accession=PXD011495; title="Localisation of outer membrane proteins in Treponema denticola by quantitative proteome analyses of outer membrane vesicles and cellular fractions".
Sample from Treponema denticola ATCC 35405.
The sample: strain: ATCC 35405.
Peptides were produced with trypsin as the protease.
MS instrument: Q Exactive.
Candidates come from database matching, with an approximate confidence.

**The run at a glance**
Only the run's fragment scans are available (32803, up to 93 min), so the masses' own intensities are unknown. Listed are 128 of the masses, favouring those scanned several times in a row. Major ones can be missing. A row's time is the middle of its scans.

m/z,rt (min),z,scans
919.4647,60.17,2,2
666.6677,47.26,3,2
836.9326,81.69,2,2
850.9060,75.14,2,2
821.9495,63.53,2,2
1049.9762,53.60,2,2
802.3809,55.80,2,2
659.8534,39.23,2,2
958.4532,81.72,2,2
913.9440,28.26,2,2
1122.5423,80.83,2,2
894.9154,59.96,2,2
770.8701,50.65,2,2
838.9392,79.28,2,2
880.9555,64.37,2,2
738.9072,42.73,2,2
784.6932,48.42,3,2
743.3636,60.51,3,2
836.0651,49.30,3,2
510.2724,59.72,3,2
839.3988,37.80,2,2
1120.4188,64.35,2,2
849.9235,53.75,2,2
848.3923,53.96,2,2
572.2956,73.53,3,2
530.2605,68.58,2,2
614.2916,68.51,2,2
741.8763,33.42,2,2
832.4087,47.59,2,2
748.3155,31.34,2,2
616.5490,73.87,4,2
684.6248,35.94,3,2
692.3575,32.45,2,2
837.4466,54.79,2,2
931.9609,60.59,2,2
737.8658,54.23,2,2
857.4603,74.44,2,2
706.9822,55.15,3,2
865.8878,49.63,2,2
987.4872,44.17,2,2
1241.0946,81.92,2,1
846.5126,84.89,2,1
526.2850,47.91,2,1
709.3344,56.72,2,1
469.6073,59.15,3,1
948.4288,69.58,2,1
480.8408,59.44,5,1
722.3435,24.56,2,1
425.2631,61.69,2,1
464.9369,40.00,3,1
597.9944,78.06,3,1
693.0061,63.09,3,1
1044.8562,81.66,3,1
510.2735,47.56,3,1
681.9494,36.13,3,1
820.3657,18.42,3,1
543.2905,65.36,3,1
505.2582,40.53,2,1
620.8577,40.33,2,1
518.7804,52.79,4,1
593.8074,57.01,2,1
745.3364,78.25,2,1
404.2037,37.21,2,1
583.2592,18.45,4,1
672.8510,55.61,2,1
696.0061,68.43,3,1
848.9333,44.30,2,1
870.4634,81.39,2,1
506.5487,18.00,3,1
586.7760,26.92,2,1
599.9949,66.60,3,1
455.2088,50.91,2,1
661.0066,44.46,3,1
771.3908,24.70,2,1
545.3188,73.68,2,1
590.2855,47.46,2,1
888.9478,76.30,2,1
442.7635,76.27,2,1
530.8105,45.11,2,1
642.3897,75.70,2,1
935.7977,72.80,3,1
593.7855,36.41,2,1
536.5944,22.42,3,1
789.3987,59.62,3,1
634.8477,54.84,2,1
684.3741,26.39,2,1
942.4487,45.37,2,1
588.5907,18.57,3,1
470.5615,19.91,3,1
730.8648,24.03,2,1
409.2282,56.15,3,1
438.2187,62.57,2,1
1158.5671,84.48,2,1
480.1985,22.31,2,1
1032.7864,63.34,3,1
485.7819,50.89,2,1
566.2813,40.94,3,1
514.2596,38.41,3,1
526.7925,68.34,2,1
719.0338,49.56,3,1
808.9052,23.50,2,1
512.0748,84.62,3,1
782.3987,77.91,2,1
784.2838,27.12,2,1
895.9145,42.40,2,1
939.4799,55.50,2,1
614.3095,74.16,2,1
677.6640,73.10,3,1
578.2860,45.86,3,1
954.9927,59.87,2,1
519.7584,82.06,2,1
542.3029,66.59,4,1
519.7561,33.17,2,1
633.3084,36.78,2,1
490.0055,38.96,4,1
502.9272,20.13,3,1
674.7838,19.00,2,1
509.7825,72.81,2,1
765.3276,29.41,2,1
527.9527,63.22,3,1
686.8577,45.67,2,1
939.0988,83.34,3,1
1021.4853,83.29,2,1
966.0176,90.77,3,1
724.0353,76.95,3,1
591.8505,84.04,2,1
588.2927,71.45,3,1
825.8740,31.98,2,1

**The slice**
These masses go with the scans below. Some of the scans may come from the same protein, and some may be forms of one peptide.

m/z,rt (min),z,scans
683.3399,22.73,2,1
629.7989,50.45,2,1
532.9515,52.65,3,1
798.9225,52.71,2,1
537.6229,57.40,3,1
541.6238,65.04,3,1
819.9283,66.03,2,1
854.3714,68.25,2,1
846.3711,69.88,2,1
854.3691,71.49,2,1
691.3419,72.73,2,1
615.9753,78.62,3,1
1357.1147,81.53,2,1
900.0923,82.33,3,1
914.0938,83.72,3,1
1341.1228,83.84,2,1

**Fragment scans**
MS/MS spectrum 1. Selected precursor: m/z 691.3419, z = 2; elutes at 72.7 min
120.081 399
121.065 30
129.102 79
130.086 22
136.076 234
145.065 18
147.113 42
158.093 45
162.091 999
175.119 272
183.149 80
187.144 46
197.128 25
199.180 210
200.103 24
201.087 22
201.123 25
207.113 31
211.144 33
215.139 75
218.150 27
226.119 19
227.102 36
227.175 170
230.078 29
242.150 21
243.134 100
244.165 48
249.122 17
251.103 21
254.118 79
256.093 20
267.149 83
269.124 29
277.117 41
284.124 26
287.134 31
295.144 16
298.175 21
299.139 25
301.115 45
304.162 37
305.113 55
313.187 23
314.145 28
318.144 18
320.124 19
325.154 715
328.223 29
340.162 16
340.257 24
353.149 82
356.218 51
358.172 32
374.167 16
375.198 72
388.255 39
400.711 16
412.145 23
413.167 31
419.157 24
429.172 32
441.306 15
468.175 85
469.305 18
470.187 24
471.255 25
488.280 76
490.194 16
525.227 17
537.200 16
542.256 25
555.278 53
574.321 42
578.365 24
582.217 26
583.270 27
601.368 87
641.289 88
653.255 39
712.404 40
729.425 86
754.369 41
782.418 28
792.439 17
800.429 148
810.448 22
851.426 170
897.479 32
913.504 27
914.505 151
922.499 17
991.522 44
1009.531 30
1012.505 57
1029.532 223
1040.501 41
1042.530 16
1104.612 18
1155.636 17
Peaks accounted for:
ion	m/z
y1	175.119
y2	304.162
y3	375.198
y4	488.280
y5	601.368
y6	729.425
y8	914.505
y9	1029.532
b2	353.149
b3	468.175
b4	582.217
b5	653.255
y1-NH3	158.093
y2-NH3	287.134
y3-NH3	358.172
y4-NH3	471.255
y6-NH3	712.404
y8-NH3	897.479
y9-NH3	1012.505
a1	162.091
a2	325.154
int(LL-CO)	199.180
int(AQ)	200.103
int(AE)	201.087
int(LL)	227.175
int(DN)	230.078
int(QL)	242.150
int(DNA)	301.115
int(AQL)	313.187
int(NAQ)	314.145
int(DNAQ)	429.172
immonium Y	136.076
Best candidate: [+26.0157]-YYDNAQLLAER, probability 0.90

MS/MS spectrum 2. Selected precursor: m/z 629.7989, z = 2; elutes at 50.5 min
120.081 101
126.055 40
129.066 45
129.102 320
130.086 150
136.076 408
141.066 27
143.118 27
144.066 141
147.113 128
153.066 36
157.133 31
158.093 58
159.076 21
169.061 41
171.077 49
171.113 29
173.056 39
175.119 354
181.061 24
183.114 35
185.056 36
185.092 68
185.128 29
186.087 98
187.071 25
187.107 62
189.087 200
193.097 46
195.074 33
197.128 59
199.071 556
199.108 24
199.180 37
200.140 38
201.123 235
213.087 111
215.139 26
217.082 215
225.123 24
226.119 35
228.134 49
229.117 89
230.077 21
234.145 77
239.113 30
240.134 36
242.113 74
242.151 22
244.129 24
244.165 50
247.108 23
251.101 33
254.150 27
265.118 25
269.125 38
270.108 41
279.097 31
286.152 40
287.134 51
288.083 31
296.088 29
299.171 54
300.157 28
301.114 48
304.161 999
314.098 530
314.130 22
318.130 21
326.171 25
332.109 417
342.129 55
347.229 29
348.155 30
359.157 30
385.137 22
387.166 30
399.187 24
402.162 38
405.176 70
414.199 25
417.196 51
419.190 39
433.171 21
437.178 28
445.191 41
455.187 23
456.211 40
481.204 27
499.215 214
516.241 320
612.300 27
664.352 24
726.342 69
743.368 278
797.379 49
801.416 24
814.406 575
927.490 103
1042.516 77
Peaks accounted for:
ion	m/z
y1	175.119
y2	304.161
y3	419.190
y4	516.241
y7	814.406
y8	927.490
y9	1042.516
b2	217.082
b3	332.109
b4	445.191
y1-NH3	158.093
y2-H2O	286.152
y2-NH3	287.134
y3-NH3	402.162
y4-NH3	499.215
y5-NH3	612.300
y7-NH3	797.379
b2-H2O	199.071
b3-H2O	314.098
a2	189.087
a4	417.196
int(IA-CO)	157.133
int(PD-CO)	185.092
int(IA)	185.128
int(AN)	186.087
int(NL-CO)	200.140
int(DI-CO)	201.123
int(PD)	213.087
int(NL)	228.134
int(DI)	229.117
int(IAN)	299.171
int(DIA)	300.157
int(LPD)	326.171
int(PDE)	342.129
int(DIAN)	414.199
Best candidate: DTDIANLPDER, probability 0.99

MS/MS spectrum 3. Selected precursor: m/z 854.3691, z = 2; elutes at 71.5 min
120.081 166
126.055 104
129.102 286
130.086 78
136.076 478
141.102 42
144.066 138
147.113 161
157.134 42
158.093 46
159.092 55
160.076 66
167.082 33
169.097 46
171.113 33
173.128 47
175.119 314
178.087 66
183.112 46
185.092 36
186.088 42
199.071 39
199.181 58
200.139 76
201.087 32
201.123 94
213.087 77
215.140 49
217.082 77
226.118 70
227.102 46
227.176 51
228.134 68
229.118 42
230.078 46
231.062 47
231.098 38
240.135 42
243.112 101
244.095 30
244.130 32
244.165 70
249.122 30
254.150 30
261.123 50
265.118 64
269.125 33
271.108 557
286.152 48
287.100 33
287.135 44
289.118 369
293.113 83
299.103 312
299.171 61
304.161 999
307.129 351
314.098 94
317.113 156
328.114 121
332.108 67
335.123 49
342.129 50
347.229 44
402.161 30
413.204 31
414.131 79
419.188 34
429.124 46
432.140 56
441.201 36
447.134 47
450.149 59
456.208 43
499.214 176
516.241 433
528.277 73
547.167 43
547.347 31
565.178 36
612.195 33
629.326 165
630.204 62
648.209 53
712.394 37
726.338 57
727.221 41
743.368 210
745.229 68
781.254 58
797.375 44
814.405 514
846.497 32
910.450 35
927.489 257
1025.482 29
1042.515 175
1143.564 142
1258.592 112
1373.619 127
Against scan 2, this peptide measures about 449.14 Da heavier. The peaks in common include that scan's y1, y2, y3, y4, y7, y8 and y9. Moved by the same mass: scan 2's b3 to 781.254 (b6 here).
Peaks accounted for:
ion	m/z
y1	175.119
y2	304.161
y3	419.188
y4	516.241
y5	629.326
y6	743.368
y7	814.405
y8	927.489
y9	1042.515
y10	1143.564
y11	1258.592
y12	1373.619
b2	335.123
b3	450.149
b4	565.178
b6	781.254
y1-NH3	158.093
y2-H2O	286.152
y2-NH3	287.135
y3-NH3	402.161
y4-NH3	499.214
y6-NH3	726.338
y7-NH3	797.375
y9-NH3	1025.482
b2-H2O	317.113
b3-H2O	432.140
b4-H2O	547.167
b5-H2O	648.209
a1	144.066
a2	307.129
int(PD-CO)	185.092
int(AN)	186.088
int(DT-H2O)	199.071
int(NL-CO)	200.139
int(DI-CO)	201.123
int(PD)	213.087
int(DT)	217.082
int(NL)	228.134
int(DI)	229.118
int(DD)	231.062
int(IAN)	299.171
int(DDT-H2O)	314.098
int(DDT)	332.108
int(PDE)	342.129
int(DDTD)	447.134
immonium Y	136.076
Best candidate: [+42.0106]-EYDDTDIANLPDER, probability 0.70

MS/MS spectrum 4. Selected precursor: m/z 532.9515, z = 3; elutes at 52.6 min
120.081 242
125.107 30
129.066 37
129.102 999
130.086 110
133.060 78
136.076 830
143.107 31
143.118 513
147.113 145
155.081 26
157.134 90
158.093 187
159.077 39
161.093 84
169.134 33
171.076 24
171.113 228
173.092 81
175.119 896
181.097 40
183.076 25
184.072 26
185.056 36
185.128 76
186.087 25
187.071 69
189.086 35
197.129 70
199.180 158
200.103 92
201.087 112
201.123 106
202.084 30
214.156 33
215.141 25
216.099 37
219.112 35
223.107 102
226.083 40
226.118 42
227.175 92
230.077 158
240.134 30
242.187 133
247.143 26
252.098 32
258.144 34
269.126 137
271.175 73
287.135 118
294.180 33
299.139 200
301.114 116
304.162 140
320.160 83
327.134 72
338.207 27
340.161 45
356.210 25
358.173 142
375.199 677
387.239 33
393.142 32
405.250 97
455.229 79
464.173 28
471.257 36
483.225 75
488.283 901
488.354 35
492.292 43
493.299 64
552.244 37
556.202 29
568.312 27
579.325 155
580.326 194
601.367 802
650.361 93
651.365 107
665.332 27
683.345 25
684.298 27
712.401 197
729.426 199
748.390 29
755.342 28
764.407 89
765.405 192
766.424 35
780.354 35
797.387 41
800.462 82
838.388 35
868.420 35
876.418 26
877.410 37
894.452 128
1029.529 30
Compared with scan 1, this peptide measures about 215.16 Da heavier. The peaks in common include that scan's y1, y2, y3, y4, y5, y6 and y9. Moved by the same mass: that scan's b2 to 568.312 (b4 here), b3 to 683.345 (b5 here), b4 to 797.387 (b6 here), b5 to 868.420 (b7 here).
Peaks accounted for:
ion	m/z
y1	175.119
y2	304.162
y3	375.199
y4	488.283
y5	601.367
y6	729.426
y7	800.462
y9	1029.529
b2	242.187
b3	405.250
b4	568.312
b5	683.345
b6	797.387
b7	868.420
y1-NH3	158.093
y2-NH3	287.135
y3-NH3	358.173
y4-NH3	471.257
y6-NH3	712.401
y6-H2O++	356.210
b3-H2O	387.239
b5-H2O	665.332
b6-NH3	780.354
int(LA-CO)	157.134
int(AE-CO)	173.092
int(AE-H2O)	183.076
int(LA)	185.128
int(NA)	186.087
int(LL-CO)	199.180
int(AQ)	200.103
int(AE)	201.087
int(DN-CO)	202.084
int(LL)	227.175
int(DN)	230.077
int(YY-CO)	299.139
int(DNA)	301.114
int(YY)	327.134
int(YDN)	393.142
int(KYY)	455.229
int(YYDN)	556.202
immonium Y	136.076
Best candidate: LKYYDNAQLLAER, probability 0.99

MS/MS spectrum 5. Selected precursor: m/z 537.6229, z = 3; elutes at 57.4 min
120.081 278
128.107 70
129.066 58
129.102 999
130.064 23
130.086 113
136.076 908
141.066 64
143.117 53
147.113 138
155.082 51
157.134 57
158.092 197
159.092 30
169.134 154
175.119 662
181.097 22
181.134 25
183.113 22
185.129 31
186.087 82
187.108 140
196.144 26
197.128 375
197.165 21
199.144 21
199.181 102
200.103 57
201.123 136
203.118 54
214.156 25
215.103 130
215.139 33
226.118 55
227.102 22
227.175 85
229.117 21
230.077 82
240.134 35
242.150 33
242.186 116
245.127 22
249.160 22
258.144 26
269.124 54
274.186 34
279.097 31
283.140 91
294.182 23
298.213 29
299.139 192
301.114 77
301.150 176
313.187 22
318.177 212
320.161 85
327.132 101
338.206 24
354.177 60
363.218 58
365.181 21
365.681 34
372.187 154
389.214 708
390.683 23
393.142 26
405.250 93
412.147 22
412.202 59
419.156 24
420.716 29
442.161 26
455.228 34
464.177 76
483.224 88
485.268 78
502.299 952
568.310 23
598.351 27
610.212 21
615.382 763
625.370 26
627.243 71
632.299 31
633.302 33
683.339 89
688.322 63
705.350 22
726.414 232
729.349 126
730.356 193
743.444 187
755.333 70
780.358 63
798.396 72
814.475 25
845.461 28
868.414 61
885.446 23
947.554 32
Compared with scan 4, the neutral mass is about 14.01 Da heavier. Recurring here: that scan's b2, b3, b4, b5, b7 and y1. Shifted by that mass: scan 4's y2 to 318.177, y3 to 389.214, y4 to 502.299, y5 to 615.382, y6 to 743.444.
Peaks accounted for:
ion	m/z
y1	175.119
y2	318.177
y3	389.214
y4	502.299
y5	615.382
y6	743.444
y7	814.475
b2	242.186
b3	405.250
b4	568.310
b5	683.339
b7	868.414
y1-NH3	158.092
y2-NH3	301.150
y3-NH3	372.187
y4-NH3	485.268
y5-NH3	598.351
y6-NH3	726.414
y6-H2O++	363.218
b6-NH3	780.358
b6-NH3++	390.683
int(LA-CO)	157.134
int(LA)	185.129
int(NA)	186.087
int(AE[+14.0157]-CO)	187.108
int(LL-CO)	199.181
int(AQ)	200.103
int(QL-CO)	214.156
int(AE[+14.0157])	215.103
int(LL)	227.175
int(DN)	230.077
int(QL)	242.150
int(YD)	279.097
int(LLA)	298.213
int(YY-CO)	299.139
int(DNA)	301.114
int(AQL)	313.187
int(YY)	327.132
int(YDN)	393.142
int(YYD)	442.161
int(KYY)	455.228
int(YDNA)	464.177
immonium Y	136.076
Best candidate: LKYYDNAQLLAE[+14.0157]R, probability 0.90

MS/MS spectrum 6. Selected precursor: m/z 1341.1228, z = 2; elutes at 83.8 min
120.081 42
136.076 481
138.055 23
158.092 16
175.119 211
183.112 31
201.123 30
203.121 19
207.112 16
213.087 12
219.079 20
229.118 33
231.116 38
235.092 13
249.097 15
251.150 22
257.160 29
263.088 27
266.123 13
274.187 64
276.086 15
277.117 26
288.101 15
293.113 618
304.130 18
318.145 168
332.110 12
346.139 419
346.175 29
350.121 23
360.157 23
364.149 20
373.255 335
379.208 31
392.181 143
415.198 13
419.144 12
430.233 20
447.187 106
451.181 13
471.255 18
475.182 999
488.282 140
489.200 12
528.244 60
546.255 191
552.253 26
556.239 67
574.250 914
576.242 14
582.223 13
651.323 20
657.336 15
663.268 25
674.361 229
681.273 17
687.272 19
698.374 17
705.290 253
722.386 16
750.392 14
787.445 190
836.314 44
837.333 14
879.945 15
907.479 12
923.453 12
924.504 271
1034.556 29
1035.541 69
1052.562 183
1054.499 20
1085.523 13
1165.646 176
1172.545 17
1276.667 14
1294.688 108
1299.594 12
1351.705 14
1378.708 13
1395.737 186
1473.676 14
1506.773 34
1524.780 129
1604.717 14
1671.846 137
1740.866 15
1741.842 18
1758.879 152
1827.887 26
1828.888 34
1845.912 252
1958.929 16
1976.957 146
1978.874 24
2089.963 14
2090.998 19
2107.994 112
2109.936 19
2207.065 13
Peaks accounted for:
ion	m/z
y1	175.119
y2	274.187
y3	373.255
y4	488.282
y5	674.361
y6	787.445
y7	924.504
y8	1052.562
y9	1165.646
y10	1294.688
y11	1395.737
y11++	698.374
y12	1524.780
y13	1671.846
y14	1758.879
y14++	879.945
y15	1845.912
y15++	923.453
y16	1976.957
y17	2107.994
y17++	1054.499
y18	2207.065
b3	346.139
b4	475.182
b5	574.250
b6	705.290
y1-NH3	158.092
y2-NH3	257.160
y4-NH3	471.255
y5-NH3	657.336
y7-NH3	907.479
y8-H2O	1034.556
y8-NH3	1035.541
y11-NH3	1378.708
y12-H2O	1506.773
y14-H2O	1740.866
y14-NH3	1741.842
y15-H2O	1827.887
y15-NH3	1828.888
y16-H2O	1958.929
y17-H2O	2089.963
b5-H2O	556.239
a3	318.145
a4	447.187
a5	546.255
int(EV-CO)	201.123
int(VM-CO)	203.121
int(MS)	219.079
int(EV)	229.118
int(VM)	231.116
int(MM-CO)	235.092
int(HL)	251.150
int(MM)	263.088
int(QH)	266.123
int(FE)	277.117
int(YE)	293.113
int(MMS-H2O)	332.110
int(MMS)	350.121
int(EVM)	360.157
int(AYE)	364.149
int(IQH)	379.208
int(YEV)	392.181
int(LWD)	415.198
int(SSFE)	451.181
int(HLWD)	552.253
immonium F	120.081
immonium Y	136.076
Best candidate: [-17.0265]-QAYEVMMSSFETEIQHLWDVVR, probability 0.99

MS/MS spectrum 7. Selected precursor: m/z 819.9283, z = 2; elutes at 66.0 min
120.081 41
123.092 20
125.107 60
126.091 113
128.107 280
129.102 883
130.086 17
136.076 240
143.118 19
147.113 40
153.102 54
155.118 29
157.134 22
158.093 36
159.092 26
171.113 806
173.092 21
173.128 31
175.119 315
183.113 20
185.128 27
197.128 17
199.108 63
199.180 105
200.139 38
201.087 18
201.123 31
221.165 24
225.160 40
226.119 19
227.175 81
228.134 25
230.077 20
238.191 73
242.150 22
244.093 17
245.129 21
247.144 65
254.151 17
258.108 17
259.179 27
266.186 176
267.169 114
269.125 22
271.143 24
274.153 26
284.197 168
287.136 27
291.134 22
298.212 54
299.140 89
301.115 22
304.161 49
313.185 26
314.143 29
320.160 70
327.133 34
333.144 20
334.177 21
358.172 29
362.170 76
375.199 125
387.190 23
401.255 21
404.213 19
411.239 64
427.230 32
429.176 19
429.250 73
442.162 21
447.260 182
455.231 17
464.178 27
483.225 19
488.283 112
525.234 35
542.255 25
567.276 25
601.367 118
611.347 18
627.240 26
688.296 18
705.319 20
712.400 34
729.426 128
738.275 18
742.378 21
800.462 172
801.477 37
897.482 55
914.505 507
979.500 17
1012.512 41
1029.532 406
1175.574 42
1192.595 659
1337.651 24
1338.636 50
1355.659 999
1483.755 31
Against scan 4, the neutral mass is about 42.01 Da heavier. Recurring here: scan 4's y1, y2, y3, y4, y5, y6, y7 and y9. Moved by the same mass: scan 4's b2 to 284.197, b3 to 447.260.
Peaks accounted for:
ion	m/z
y1	175.119
y2	304.161
y3	375.199
y4	488.283
y5	601.367
y6	729.426
y7	800.462
y8	914.505
y9	1029.532
y10	1192.595
y11	1355.659
y12	1483.755
y12++	742.378
b2	284.197
b3	447.260
y1-NH3	158.093
y2-NH3	287.136
y3-NH3	358.172
y6-NH3	712.400
y8-NH3	897.482
y9-NH3	1012.512
y10-NH3	1175.574
y11-H2O	1337.651
y11-NH3	1338.636
b2-H2O	266.186
b2-NH3	267.169
b3-H2O	429.250
a1	128.107
int(LA-CO)	157.134
int(AE-CO)	173.092
int(LA)	185.128
int(LL-CO)	199.180
int(AE)	201.087
int(LL)	227.175
int(DN)	230.077
int(QL)	242.150
int(LLA)	298.212
int(YY-CO)	299.140
int(DNA)	301.115
int(AQL)	313.185
int(YY)	327.133
int(NAQL)	427.230
int(DNAQ)	429.176
int(YYD)	442.162
int(KYY)	455.231
int(YDNA)	464.178
immonium Y	136.076
Best candidate: [+42.0106]-LKYYDNAQLLAER, probability 0.90

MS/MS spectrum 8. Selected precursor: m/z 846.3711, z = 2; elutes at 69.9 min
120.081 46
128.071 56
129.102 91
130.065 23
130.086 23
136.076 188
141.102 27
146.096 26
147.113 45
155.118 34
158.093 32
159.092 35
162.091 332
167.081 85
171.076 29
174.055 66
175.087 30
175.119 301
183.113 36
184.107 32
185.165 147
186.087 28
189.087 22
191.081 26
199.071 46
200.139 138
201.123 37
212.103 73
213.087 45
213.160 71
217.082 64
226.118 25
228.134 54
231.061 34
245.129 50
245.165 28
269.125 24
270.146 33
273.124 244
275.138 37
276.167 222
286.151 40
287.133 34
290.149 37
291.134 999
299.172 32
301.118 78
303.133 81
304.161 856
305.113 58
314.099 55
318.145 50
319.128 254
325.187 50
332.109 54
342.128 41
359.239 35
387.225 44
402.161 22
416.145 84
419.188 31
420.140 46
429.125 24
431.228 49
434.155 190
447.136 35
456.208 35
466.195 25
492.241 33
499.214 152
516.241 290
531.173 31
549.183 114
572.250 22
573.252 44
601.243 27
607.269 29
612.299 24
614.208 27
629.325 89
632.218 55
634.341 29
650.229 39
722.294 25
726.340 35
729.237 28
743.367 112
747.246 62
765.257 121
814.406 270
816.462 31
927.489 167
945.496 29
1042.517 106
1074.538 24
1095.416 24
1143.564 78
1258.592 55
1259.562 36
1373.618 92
Relative to scan 2, this peptide measures about 433.14 Da heavier. The peaks in common include that scan's y1, y2, y3, y4, y7, y8 and y9. Moved by the same mass: scan 2's b2 to 650.229 (b5 here), b3 to 765.257 (b6 here).
Peaks accounted for:
ion	m/z
y1	175.119
y2	304.161
y3	419.188
y4	516.241
y5	629.325
y6	743.367
y7	814.406
y8	927.489
y9	1042.517
y10	1143.564
y11	1258.592
y12	1373.618
b2	319.128
b3	434.155
b4	549.183
b5	650.229
b6	765.257
y1-NH3	158.093
y2-H2O	286.151
y2-NH3	287.133
y3-NH3	402.161
y4-NH3	499.214
y5-NH3	612.299
y6-NH3	726.340
b2-H2O	301.118
b3-H2O	416.145
b4-H2O	531.173
b5-H2O	632.218
b6-H2O	747.246
a1	128.071
a2	291.134
int(AN)	186.087
int(DT-CO)	189.087
int(DT-H2O)	199.071
int(NL-CO)	200.139
int(PD)	213.087
int(DT)	217.082
int(NL)	228.134
int(DD)	231.061
int(IAN)	299.172
int(DDT-H2O)	314.099
int(NLP)	325.187
int(DDT)	332.109
int(PDE)	342.128
int(DDTD)	447.136
immonium Y	136.076
Best candidate: [+26.0157]-EYDDTDIANLPDER, probability 0.85

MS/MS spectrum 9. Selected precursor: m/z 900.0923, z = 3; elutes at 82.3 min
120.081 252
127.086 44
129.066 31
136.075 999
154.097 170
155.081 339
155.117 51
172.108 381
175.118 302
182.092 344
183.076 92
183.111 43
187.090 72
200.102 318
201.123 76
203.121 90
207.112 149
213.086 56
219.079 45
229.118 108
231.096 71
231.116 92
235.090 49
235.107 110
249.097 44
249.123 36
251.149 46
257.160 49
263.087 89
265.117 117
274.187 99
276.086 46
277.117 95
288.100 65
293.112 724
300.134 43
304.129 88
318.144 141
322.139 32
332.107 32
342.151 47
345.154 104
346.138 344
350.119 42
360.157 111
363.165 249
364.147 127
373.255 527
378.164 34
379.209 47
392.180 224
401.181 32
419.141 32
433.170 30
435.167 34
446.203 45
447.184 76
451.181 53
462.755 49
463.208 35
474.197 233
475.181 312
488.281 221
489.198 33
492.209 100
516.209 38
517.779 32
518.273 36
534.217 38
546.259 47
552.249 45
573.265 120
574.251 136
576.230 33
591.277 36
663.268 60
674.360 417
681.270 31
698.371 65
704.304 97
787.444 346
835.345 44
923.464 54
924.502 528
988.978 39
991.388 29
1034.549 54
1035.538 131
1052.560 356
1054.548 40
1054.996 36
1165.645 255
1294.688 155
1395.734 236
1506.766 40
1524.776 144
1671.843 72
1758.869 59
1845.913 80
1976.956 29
Against scan 6, the neutral mass is about 17.02 Da heavier. Shared peaks include scan 6's y11, y11++, y12, y13, y14, y15, y15++ and y16. Moved by the same mass: scan 6's b3 to 363.165, b4 to 492.209, b5 to 591.277.
Peaks accounted for:
ion	m/z
y1	175.118
y2	274.187
y3	373.255
y4	488.281
y5	674.360
y6	787.444
y7	924.502
y7++	462.755
y8	1052.560
y9	1165.645
y10	1294.688
y11	1395.734
y11++	698.371
y12	1524.776
y13	1671.843
y14	1758.869
y15	1845.913
y15++	923.464
y16	1976.956
y16++	988.978
b2	200.102
b3	363.165
b4	492.209
b5	591.277
y2-NH3	257.160
y8-H2O	1034.549
y8-NH3	1035.538
y8-H2O++	517.779
y8-NH3++	518.273
y12-H2O	1506.766
b2-H2O	182.092
b2-NH3	183.076
b3-H2O	345.154
b3-NH3	346.138
b4-H2O	474.197
b4-NH3	475.181
b5-H2O	573.265
b5-NH3	574.251
b6-H2O	704.304
b7-H2O	835.345
a2	172.108
int(EV-CO)	201.123
int(VM-CO)	203.121
int(AY-CO)	207.112
int(ET-H2O)	213.086
int(MS)	219.079
int(EV)	229.118
int(ET)	231.096
int(VM)	231.116
int(AY)	235.107
int(FE-CO)	249.123
int(HL)	251.149
int(MM)	263.087
int(YE-CO)	265.117
int(FE)	277.117
int(YE)	293.112
int(SSF-H2O)	304.129
int(SSF)	322.139
int(MMS-H2O)	332.107
int(MMS)	350.119
int(EVM)	360.157
int(AYE)	364.147
int(FET)	378.164
int(IQH)	379.209
int(YEV)	392.180
int(WDV)	401.181
int(SSFE)	451.181
immonium F	120.081
immonium Y	136.075
Best candidate: QAYEVMMSSFETEIQHLWDVVR, probability 0.99

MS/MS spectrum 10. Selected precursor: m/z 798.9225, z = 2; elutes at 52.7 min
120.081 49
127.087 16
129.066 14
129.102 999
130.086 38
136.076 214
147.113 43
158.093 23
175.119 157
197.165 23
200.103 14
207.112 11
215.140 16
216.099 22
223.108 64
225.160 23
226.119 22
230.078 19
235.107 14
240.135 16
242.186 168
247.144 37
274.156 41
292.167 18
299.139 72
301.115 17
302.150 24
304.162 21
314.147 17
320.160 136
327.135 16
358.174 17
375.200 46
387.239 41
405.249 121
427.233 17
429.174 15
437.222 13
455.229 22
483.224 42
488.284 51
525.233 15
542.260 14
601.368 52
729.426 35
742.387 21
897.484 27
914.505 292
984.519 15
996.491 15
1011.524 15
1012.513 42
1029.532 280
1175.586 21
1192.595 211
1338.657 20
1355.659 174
The same neutral mass as scan 4, in a different charge state and at about the same time. Recurring here: that scan's b3, y1, y2, y3, y4, y5, y6 and y9.
Peaks accounted for:
ion	m/z
y1	175.119
y2	304.162
y3	375.200
y4	488.284
y5	601.368
y6	729.426
y8	914.505
y9	1029.532
y10	1192.595
y11	1355.659
y12++	742.387
b2	242.186
b3	405.249
y1-NH3	158.093
y3-NH3	358.174
y8-NH3	897.484
y9-H2O	1011.524
y9-NH3	1012.513
b2-NH3	225.160
b3-H2O	387.239
int(AQ)	200.103
int(DN)	230.078
int(KY)	292.167
int(YY-CO)	299.139
int(DNA)	301.115
int(NAQ)	314.147
int(YY)	327.135
int(NAQL)	427.233
int(DNAQ)	429.174
int(KYY)	455.229
immonium Y	136.076
Best candidate: LKYYDNAQLLAER, probability 0.99

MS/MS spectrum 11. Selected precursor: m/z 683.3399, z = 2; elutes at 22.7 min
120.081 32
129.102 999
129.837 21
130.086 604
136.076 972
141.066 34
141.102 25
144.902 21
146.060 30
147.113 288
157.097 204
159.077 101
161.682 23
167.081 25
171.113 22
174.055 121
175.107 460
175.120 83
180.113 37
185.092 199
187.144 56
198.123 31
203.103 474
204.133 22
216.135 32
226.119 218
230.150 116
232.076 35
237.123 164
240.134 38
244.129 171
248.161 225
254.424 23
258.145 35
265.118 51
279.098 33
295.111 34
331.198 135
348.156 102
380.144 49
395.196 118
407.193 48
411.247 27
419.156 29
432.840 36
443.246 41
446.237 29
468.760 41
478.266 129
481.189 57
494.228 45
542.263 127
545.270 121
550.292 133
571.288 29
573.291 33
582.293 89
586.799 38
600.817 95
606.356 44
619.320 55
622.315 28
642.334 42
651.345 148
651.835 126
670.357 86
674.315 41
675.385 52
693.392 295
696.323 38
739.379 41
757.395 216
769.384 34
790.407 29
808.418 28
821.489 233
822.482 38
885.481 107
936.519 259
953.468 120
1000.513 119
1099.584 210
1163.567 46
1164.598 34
Peaks accounted for:
ion	m/z
y1	147.113
y2	248.161
y3	395.196
y4	542.263
y5	670.357
y6	757.395
y7	885.481
y7++	443.246
y8	1000.513
y9	1163.567
y9++	582.293
b2	203.103
b4	481.189
b6	696.323
y1-H2O	129.102
y1-NH3	130.086
y2-H2O	230.150
y3-CH4SO	331.198
y4-CH4SO	478.266
y6-CH4SO	693.392
y6-H2O	739.379
y7-CH4SO	821.489
y7-CH4SO++	411.247
y8-CH4SO	936.519
y9-CH4SO	1099.584
y9-CH4SO++	550.292
y9-H2O++	573.291
b2-H2O	185.092
b3-H2O	348.156
b8-H2O	953.468
a2	175.107
int(KS-H2O)	198.123
int(KS)	216.135
int(TY-CO)	237.123
int(DK)	244.129
int(TY)	265.118
int(YD)	279.098
int(FM[+15.9949])	295.111
int(TYD)	380.144
int(YDK)	407.193
int(YDKS)	494.228
immonium F	120.081
immonium Y	136.076
Best candidate: TTYDKSKFM[+15.9949]TK, probability 0.99

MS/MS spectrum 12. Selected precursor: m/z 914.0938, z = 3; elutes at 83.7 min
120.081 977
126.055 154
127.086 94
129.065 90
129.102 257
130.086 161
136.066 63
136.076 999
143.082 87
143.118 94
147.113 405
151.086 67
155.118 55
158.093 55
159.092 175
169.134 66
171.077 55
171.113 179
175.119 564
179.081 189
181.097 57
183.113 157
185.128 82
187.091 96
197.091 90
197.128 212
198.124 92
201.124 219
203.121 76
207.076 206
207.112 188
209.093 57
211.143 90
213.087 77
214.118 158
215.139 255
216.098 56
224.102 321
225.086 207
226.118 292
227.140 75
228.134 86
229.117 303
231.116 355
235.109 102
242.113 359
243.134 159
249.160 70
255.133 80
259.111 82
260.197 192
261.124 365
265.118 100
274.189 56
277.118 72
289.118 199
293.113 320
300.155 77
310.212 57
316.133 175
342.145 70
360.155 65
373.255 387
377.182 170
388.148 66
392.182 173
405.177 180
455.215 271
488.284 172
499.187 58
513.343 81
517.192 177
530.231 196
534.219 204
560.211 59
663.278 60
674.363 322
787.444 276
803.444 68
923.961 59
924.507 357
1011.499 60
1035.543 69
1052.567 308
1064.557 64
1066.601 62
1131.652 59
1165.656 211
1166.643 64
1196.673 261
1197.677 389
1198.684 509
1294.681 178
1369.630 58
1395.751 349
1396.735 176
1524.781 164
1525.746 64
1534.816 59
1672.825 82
Against scan 9, the neutral mass is about 42.00 Da heavier. Recurring here: that scan's y5, y6, y7, y8, y9, y10, y11 and y12. Moved by the same mass: scan 9's b2 to 242.113, b3 to 405.177, b4 to 534.219.
Peaks accounted for:
ion	m/z
y1	175.119
y2	274.189
y3	373.255
y4	488.284
y5	674.363
y6	787.444
y7	924.507
y8	1052.567
y9	1165.656
y10	1294.681
y11	1395.751
y12	1524.781
b1	171.077
b2	242.113
b3	405.177
b4	534.219
y1-NH3	158.093
y8-NH3	1035.543
b2-H2O	224.102
b2-NH3	225.086
b3-NH3	388.148
b4-NH3	517.192
a1	143.082
a2	214.118
a3	377.182
int(EV-CO)	201.124
int(VM-CO)	203.121
int(AY-CO)	207.112
int(EI-CO)	215.139
int(EV)	229.117
int(VM)	231.116
int(AY)	235.109
int(EI)	243.134
int(YE-CO)	265.118
int(FE)	277.118
int(YE)	293.113
int(YEV)	392.182
immonium F	120.081
immonium Y	136.076
immonium W	159.092
Best candidate: [+42.0106]-QAYEVMMSSFETEIQHLWDVVR, probability 0.90

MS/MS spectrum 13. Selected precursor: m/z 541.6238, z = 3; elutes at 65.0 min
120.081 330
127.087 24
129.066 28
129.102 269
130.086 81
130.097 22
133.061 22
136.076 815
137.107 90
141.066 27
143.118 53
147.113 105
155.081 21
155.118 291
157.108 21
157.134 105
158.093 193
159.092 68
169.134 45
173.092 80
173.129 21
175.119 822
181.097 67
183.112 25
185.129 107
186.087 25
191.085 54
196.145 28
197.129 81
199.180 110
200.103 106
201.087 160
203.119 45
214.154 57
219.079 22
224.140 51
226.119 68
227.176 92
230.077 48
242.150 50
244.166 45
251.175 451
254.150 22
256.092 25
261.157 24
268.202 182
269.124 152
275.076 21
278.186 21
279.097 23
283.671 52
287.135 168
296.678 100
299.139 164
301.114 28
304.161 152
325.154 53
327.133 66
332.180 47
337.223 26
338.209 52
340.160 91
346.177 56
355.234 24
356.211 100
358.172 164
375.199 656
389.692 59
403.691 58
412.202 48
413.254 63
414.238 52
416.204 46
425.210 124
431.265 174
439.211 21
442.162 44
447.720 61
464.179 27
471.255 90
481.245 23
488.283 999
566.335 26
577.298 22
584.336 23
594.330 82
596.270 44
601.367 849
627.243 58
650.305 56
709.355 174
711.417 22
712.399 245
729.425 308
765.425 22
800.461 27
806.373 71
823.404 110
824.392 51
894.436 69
Compared with scan 4, this peptide measures about 26.02 Da heavier. Shared peaks include that scan's y1, y2, y3, y4, y5, y6 and y7. Shifted by that mass: that scan's b2 to 268.202, b3 to 431.265, b4 to 594.330, b5 to 709.355, b6 to 823.404.
Peaks accounted for:
ion	m/z
y1	175.119
y2	304.161
y3	375.199
y4	488.283
y5	601.367
y6	729.425
y7	800.461
b2	268.202
b3	431.265
b4	594.330
b5	709.355
b6	823.404
b6++	412.202
b7	894.436
b7++	447.720
y1-H2O	157.108
y1-NH3	158.093
y2-NH3	287.135
y3-NH3	358.172
y4-NH3	471.255
y5-NH3	584.336
y6-H2O	711.417
y6-NH3	712.399
y6-H2O++	356.211
b2-NH3	251.175
b3-H2O	413.254
b3-NH3	414.238
b4-NH3	577.298
b5-H2O++	346.177
b6-NH3	806.373
b6-NH3++	403.691
b7-NH3++	439.211
a4	566.335
int(LA-CO)	157.134
int(AE-CO)	173.092
int(LA)	185.129
int(NA)	186.087
int(LL-CO)	199.180
int(AQ)	200.103
int(AE)	201.087
int(QL-CO)	214.154
int(LL)	227.176
int(DN)	230.077
int(QL)	242.150
int(YD)	279.097
int(YY-CO)	299.139
int(DNA)	301.114
int(YY)	327.133
int(QLL)	355.234
int(YYD)	442.162
int(YDNA)	464.179
immonium Y	136.076
Best candidate: [+26.0157]-LKYYDNAQLLAER, probability 0.85

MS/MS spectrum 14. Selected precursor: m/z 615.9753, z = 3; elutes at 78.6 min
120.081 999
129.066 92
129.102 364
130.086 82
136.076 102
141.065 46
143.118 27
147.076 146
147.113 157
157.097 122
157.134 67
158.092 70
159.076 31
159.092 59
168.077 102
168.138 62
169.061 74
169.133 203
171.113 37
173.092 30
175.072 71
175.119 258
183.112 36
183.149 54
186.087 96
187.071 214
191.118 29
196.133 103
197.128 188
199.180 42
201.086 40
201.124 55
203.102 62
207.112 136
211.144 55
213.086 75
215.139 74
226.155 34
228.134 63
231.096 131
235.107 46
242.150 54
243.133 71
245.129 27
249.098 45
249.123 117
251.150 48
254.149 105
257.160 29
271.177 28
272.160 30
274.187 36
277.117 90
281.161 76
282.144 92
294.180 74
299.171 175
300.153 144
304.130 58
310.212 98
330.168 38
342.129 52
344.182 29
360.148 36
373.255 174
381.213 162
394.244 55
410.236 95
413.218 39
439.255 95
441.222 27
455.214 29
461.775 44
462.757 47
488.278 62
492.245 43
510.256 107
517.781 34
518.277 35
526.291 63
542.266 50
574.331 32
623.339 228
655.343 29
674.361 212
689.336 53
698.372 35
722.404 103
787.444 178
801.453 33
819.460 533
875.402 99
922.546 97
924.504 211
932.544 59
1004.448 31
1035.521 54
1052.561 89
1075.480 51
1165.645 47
Compared with scan 9, this peptide measures about 852.35 Da lighter. Recurring here: scan 9's y4, y5, y6, y7, y7++, y8, y9 and y11++.
Peaks accounted for:
ion	m/z
y1	175.119
y2	274.187
y3	373.255
y4	488.278
y5	674.361
y6	787.444
y7	924.504
y7++	462.757
y8	1052.561
y9	1165.645
y11++	698.372
b2	175.072
y1-NH3	158.092
y2-NH3	257.160
y8-H2O++	517.781
b3-H2O	304.130
a2	147.076
int(TEI)	344.182
immonium F	120.081
immonium W	159.092
y8-H2O++ isotope	518.277
Best candidate: SSFETEIQHLWDVVR, probability 0.99

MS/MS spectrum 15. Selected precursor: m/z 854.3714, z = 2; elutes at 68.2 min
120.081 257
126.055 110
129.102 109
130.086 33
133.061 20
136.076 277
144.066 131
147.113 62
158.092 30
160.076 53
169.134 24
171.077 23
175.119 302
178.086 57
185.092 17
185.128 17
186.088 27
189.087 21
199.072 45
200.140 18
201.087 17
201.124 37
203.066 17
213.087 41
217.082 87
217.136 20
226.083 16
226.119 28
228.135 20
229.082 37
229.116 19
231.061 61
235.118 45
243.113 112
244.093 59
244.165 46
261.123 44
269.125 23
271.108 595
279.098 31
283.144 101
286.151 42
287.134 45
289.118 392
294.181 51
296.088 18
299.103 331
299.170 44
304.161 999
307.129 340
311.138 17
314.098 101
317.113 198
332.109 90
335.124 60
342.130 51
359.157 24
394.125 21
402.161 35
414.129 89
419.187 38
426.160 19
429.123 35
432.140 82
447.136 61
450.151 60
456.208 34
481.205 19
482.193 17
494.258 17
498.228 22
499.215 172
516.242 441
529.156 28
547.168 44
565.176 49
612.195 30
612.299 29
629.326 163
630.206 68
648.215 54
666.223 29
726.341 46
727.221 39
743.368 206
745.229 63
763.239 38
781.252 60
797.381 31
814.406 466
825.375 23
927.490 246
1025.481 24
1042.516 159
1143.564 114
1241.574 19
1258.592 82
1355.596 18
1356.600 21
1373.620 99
Relative to scan 8, this peptide measures about 16.00 Da heavier. Recurring here: scan 8's y5, y6, y7, y8, y9, y10, y11 and y12. Shifted by that mass: scan 8's b2 to 335.124, b3 to 450.151, b4 to 565.176, b5 to 666.223, b6 to 781.252.
Peaks accounted for:
ion	m/z
y1	175.119
y2	304.161
y3	419.187
y4	516.242
y5	629.326
y6	743.368
y7	814.406
y8	927.490
y9	1042.516
y10	1143.564
y11	1258.592
y12	1373.620
b2	335.124
b3	450.151
b4	565.176
b5	666.223
b6	781.252
y1-NH3	158.092
y2-H2O	286.151
y2-NH3	287.134
y3-NH3	402.161
y4-H2O	498.228
y4-NH3	499.215
y5-NH3	612.299
y6-NH3	726.341
y7-NH3	797.381
y9-NH3	1025.481
y11-NH3	1241.574
y12-H2O	1355.596
y12-NH3	1356.600
b2-H2O	317.113
b3-H2O	432.140
b4-H2O	547.168
b5-H2O	648.215
b6-H2O	763.239
a1	144.066
a2	307.129
int(PD-CO)	185.092
int(IA)	185.128
int(AN)	186.088
int(DT-CO)	189.087
int(DT-H2O)	199.072
int(NL-CO)	200.140
int(DI-CO)	201.124
int(DD-CO)	203.066
int(PD)	213.087
int(DT)	217.082
int(NL)	228.135
int(DI)	229.116
int(DD)	231.061
int(YD)	279.098
int(IAN)	299.170
int(DDT-H2O)	314.098
int(DDT)	332.109
int(PDE)	342.130
int(YDD)	394.125
int(DDTD)	447.136
immonium Y	136.076
Best candidate: [+42.0106]-EYDDTDIANLPDER, probability 0.80

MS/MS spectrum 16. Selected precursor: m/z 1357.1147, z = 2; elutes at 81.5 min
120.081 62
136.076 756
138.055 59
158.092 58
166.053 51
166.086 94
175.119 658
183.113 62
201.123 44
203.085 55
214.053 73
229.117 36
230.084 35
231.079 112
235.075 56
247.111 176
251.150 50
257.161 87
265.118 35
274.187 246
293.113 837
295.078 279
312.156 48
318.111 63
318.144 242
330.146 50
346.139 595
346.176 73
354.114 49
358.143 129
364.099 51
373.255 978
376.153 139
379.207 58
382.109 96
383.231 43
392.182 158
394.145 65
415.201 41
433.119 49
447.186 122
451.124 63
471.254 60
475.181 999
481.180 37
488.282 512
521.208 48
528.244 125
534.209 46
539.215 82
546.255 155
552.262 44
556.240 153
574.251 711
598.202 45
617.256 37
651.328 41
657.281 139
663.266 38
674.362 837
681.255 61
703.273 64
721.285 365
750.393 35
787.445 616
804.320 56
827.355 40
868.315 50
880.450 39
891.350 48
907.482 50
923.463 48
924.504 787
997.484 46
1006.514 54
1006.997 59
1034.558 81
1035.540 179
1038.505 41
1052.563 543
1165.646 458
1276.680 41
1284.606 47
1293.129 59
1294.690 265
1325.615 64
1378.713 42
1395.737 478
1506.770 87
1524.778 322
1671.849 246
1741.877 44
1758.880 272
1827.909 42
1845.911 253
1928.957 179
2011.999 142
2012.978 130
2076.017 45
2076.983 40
Against scan 6, this peptide measures about 31.98 Da heavier. Recurring here: that scan's y9, y10, y11, y12, y13, y14, y15 and y15++.
Peaks accounted for:
ion	m/z
y1	175.119
y2	274.187
y3	373.255
y4	488.282
y5	674.362
y6	787.445
y7	924.504
y8	1052.563
y9	1165.646
y10	1294.690
y11	1395.737
y12	1524.778
y13	1671.849
y14	1758.880
y15	1845.911
y15++	923.463
b3	346.139
b4	475.181
b5	574.251
b6	721.285
b7	868.315
y1-NH3	158.092
y2-NH3	257.161
y4-NH3	471.254
y7-NH3	907.482
y8-H2O	1034.558
y8-NH3	1035.540
y10-H2O	1276.680
y11-NH3	1378.713
y12-H2O	1506.770
y15-H2O	1827.909
y16-CH4SO	1928.957
b5-H2O	556.240
b6-H2O	703.273
b7-CH4SO	804.320
b8-CH4SO	891.350
a3	318.144
a4	447.186
a5	546.255
int(EV-CO)	201.123
int(EV)	229.117
int(M[+15.9949]S)	235.075
int(VM[+15.9949])	247.111
int(HL)	251.150
int(YE-CO)	265.118
int(YE)	293.113
int(M[+15.9949]M[+15.9949])	295.078
int(EVM[+15.9949]-H2O)	358.143
int(M[+15.9949]M[+15.9949]S-H2O)	364.099
int(EVM[+15.9949])	376.153
int(IQH)	379.207
int(M[+15.9949]M[+15.9949]S)	382.109
int(YEV)	392.182
int(VM[+15.9949]M[+15.9949])	394.145
int(VM[+15.9949]M[+15.9949]S)	481.180
int(YEVM[+15.9949])	539.215
immonium F	120.081
immonium Y	136.076
Best candidate: [-17.0265]-QAYEVM[+15.9949]M[+15.9949]SSFETEIQHLWDVVR, probability 0.99

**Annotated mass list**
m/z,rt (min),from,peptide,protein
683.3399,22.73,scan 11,TTYDKSKFM[+15.9949]TK,cfpA
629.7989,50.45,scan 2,DTDIANLPDER,cfpA
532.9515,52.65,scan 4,LKYYDNAQLLAER,cfpA
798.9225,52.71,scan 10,LKYYDNAQLLAER,cfpA
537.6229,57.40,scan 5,LKYYDNAQLLAE[+14.0157]R,cfpA
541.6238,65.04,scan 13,[+26.0157]-LKYYDNAQLLAER,cfpA
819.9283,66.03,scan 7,[+42.0106]-LKYYDNAQLLAER,cfpA
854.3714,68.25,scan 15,[+42.0106]-EYDDTDIANLPDER (uncertain),"cfpA, if the peptide is right"
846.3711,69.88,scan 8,[+26.0157]-EYDDTDIANLPDER,cfpA
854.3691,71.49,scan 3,[+42.0106]-EYDDTDIANLPDER (uncertain),"cfpA, if the peptide is right"
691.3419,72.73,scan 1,[+26.0157]-YYDNAQLLAER,cfpA
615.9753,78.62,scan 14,SSFETEIQHLWDVVR,cfpA
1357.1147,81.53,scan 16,[-17.0265]-QAYEVM[+15.9949]M[+15.9949]SSFETEIQHLWDVVR,cfpA
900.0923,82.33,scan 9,QAYEVMMSSFETEIQHLWDVVR,cfpA
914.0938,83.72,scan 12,[+42.0106]-QAYEVMMSSFETEIQHLWDVVR,cfpA
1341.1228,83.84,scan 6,[-17.0265]-QAYEVMMSSFETEIQHLWDVVR,cfpA

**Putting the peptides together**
- Scans 1, 2, 4, 5, 6, 7, 8, 9, 10, 11, 12, 13, 14 and 16: 7 peptides of Cytoplasmic filament protein A (cfpA, Q73PF7). These scans cover residues 372-385 and 390-435 of its 682 residues. Scans 3 and 15 may belong here too.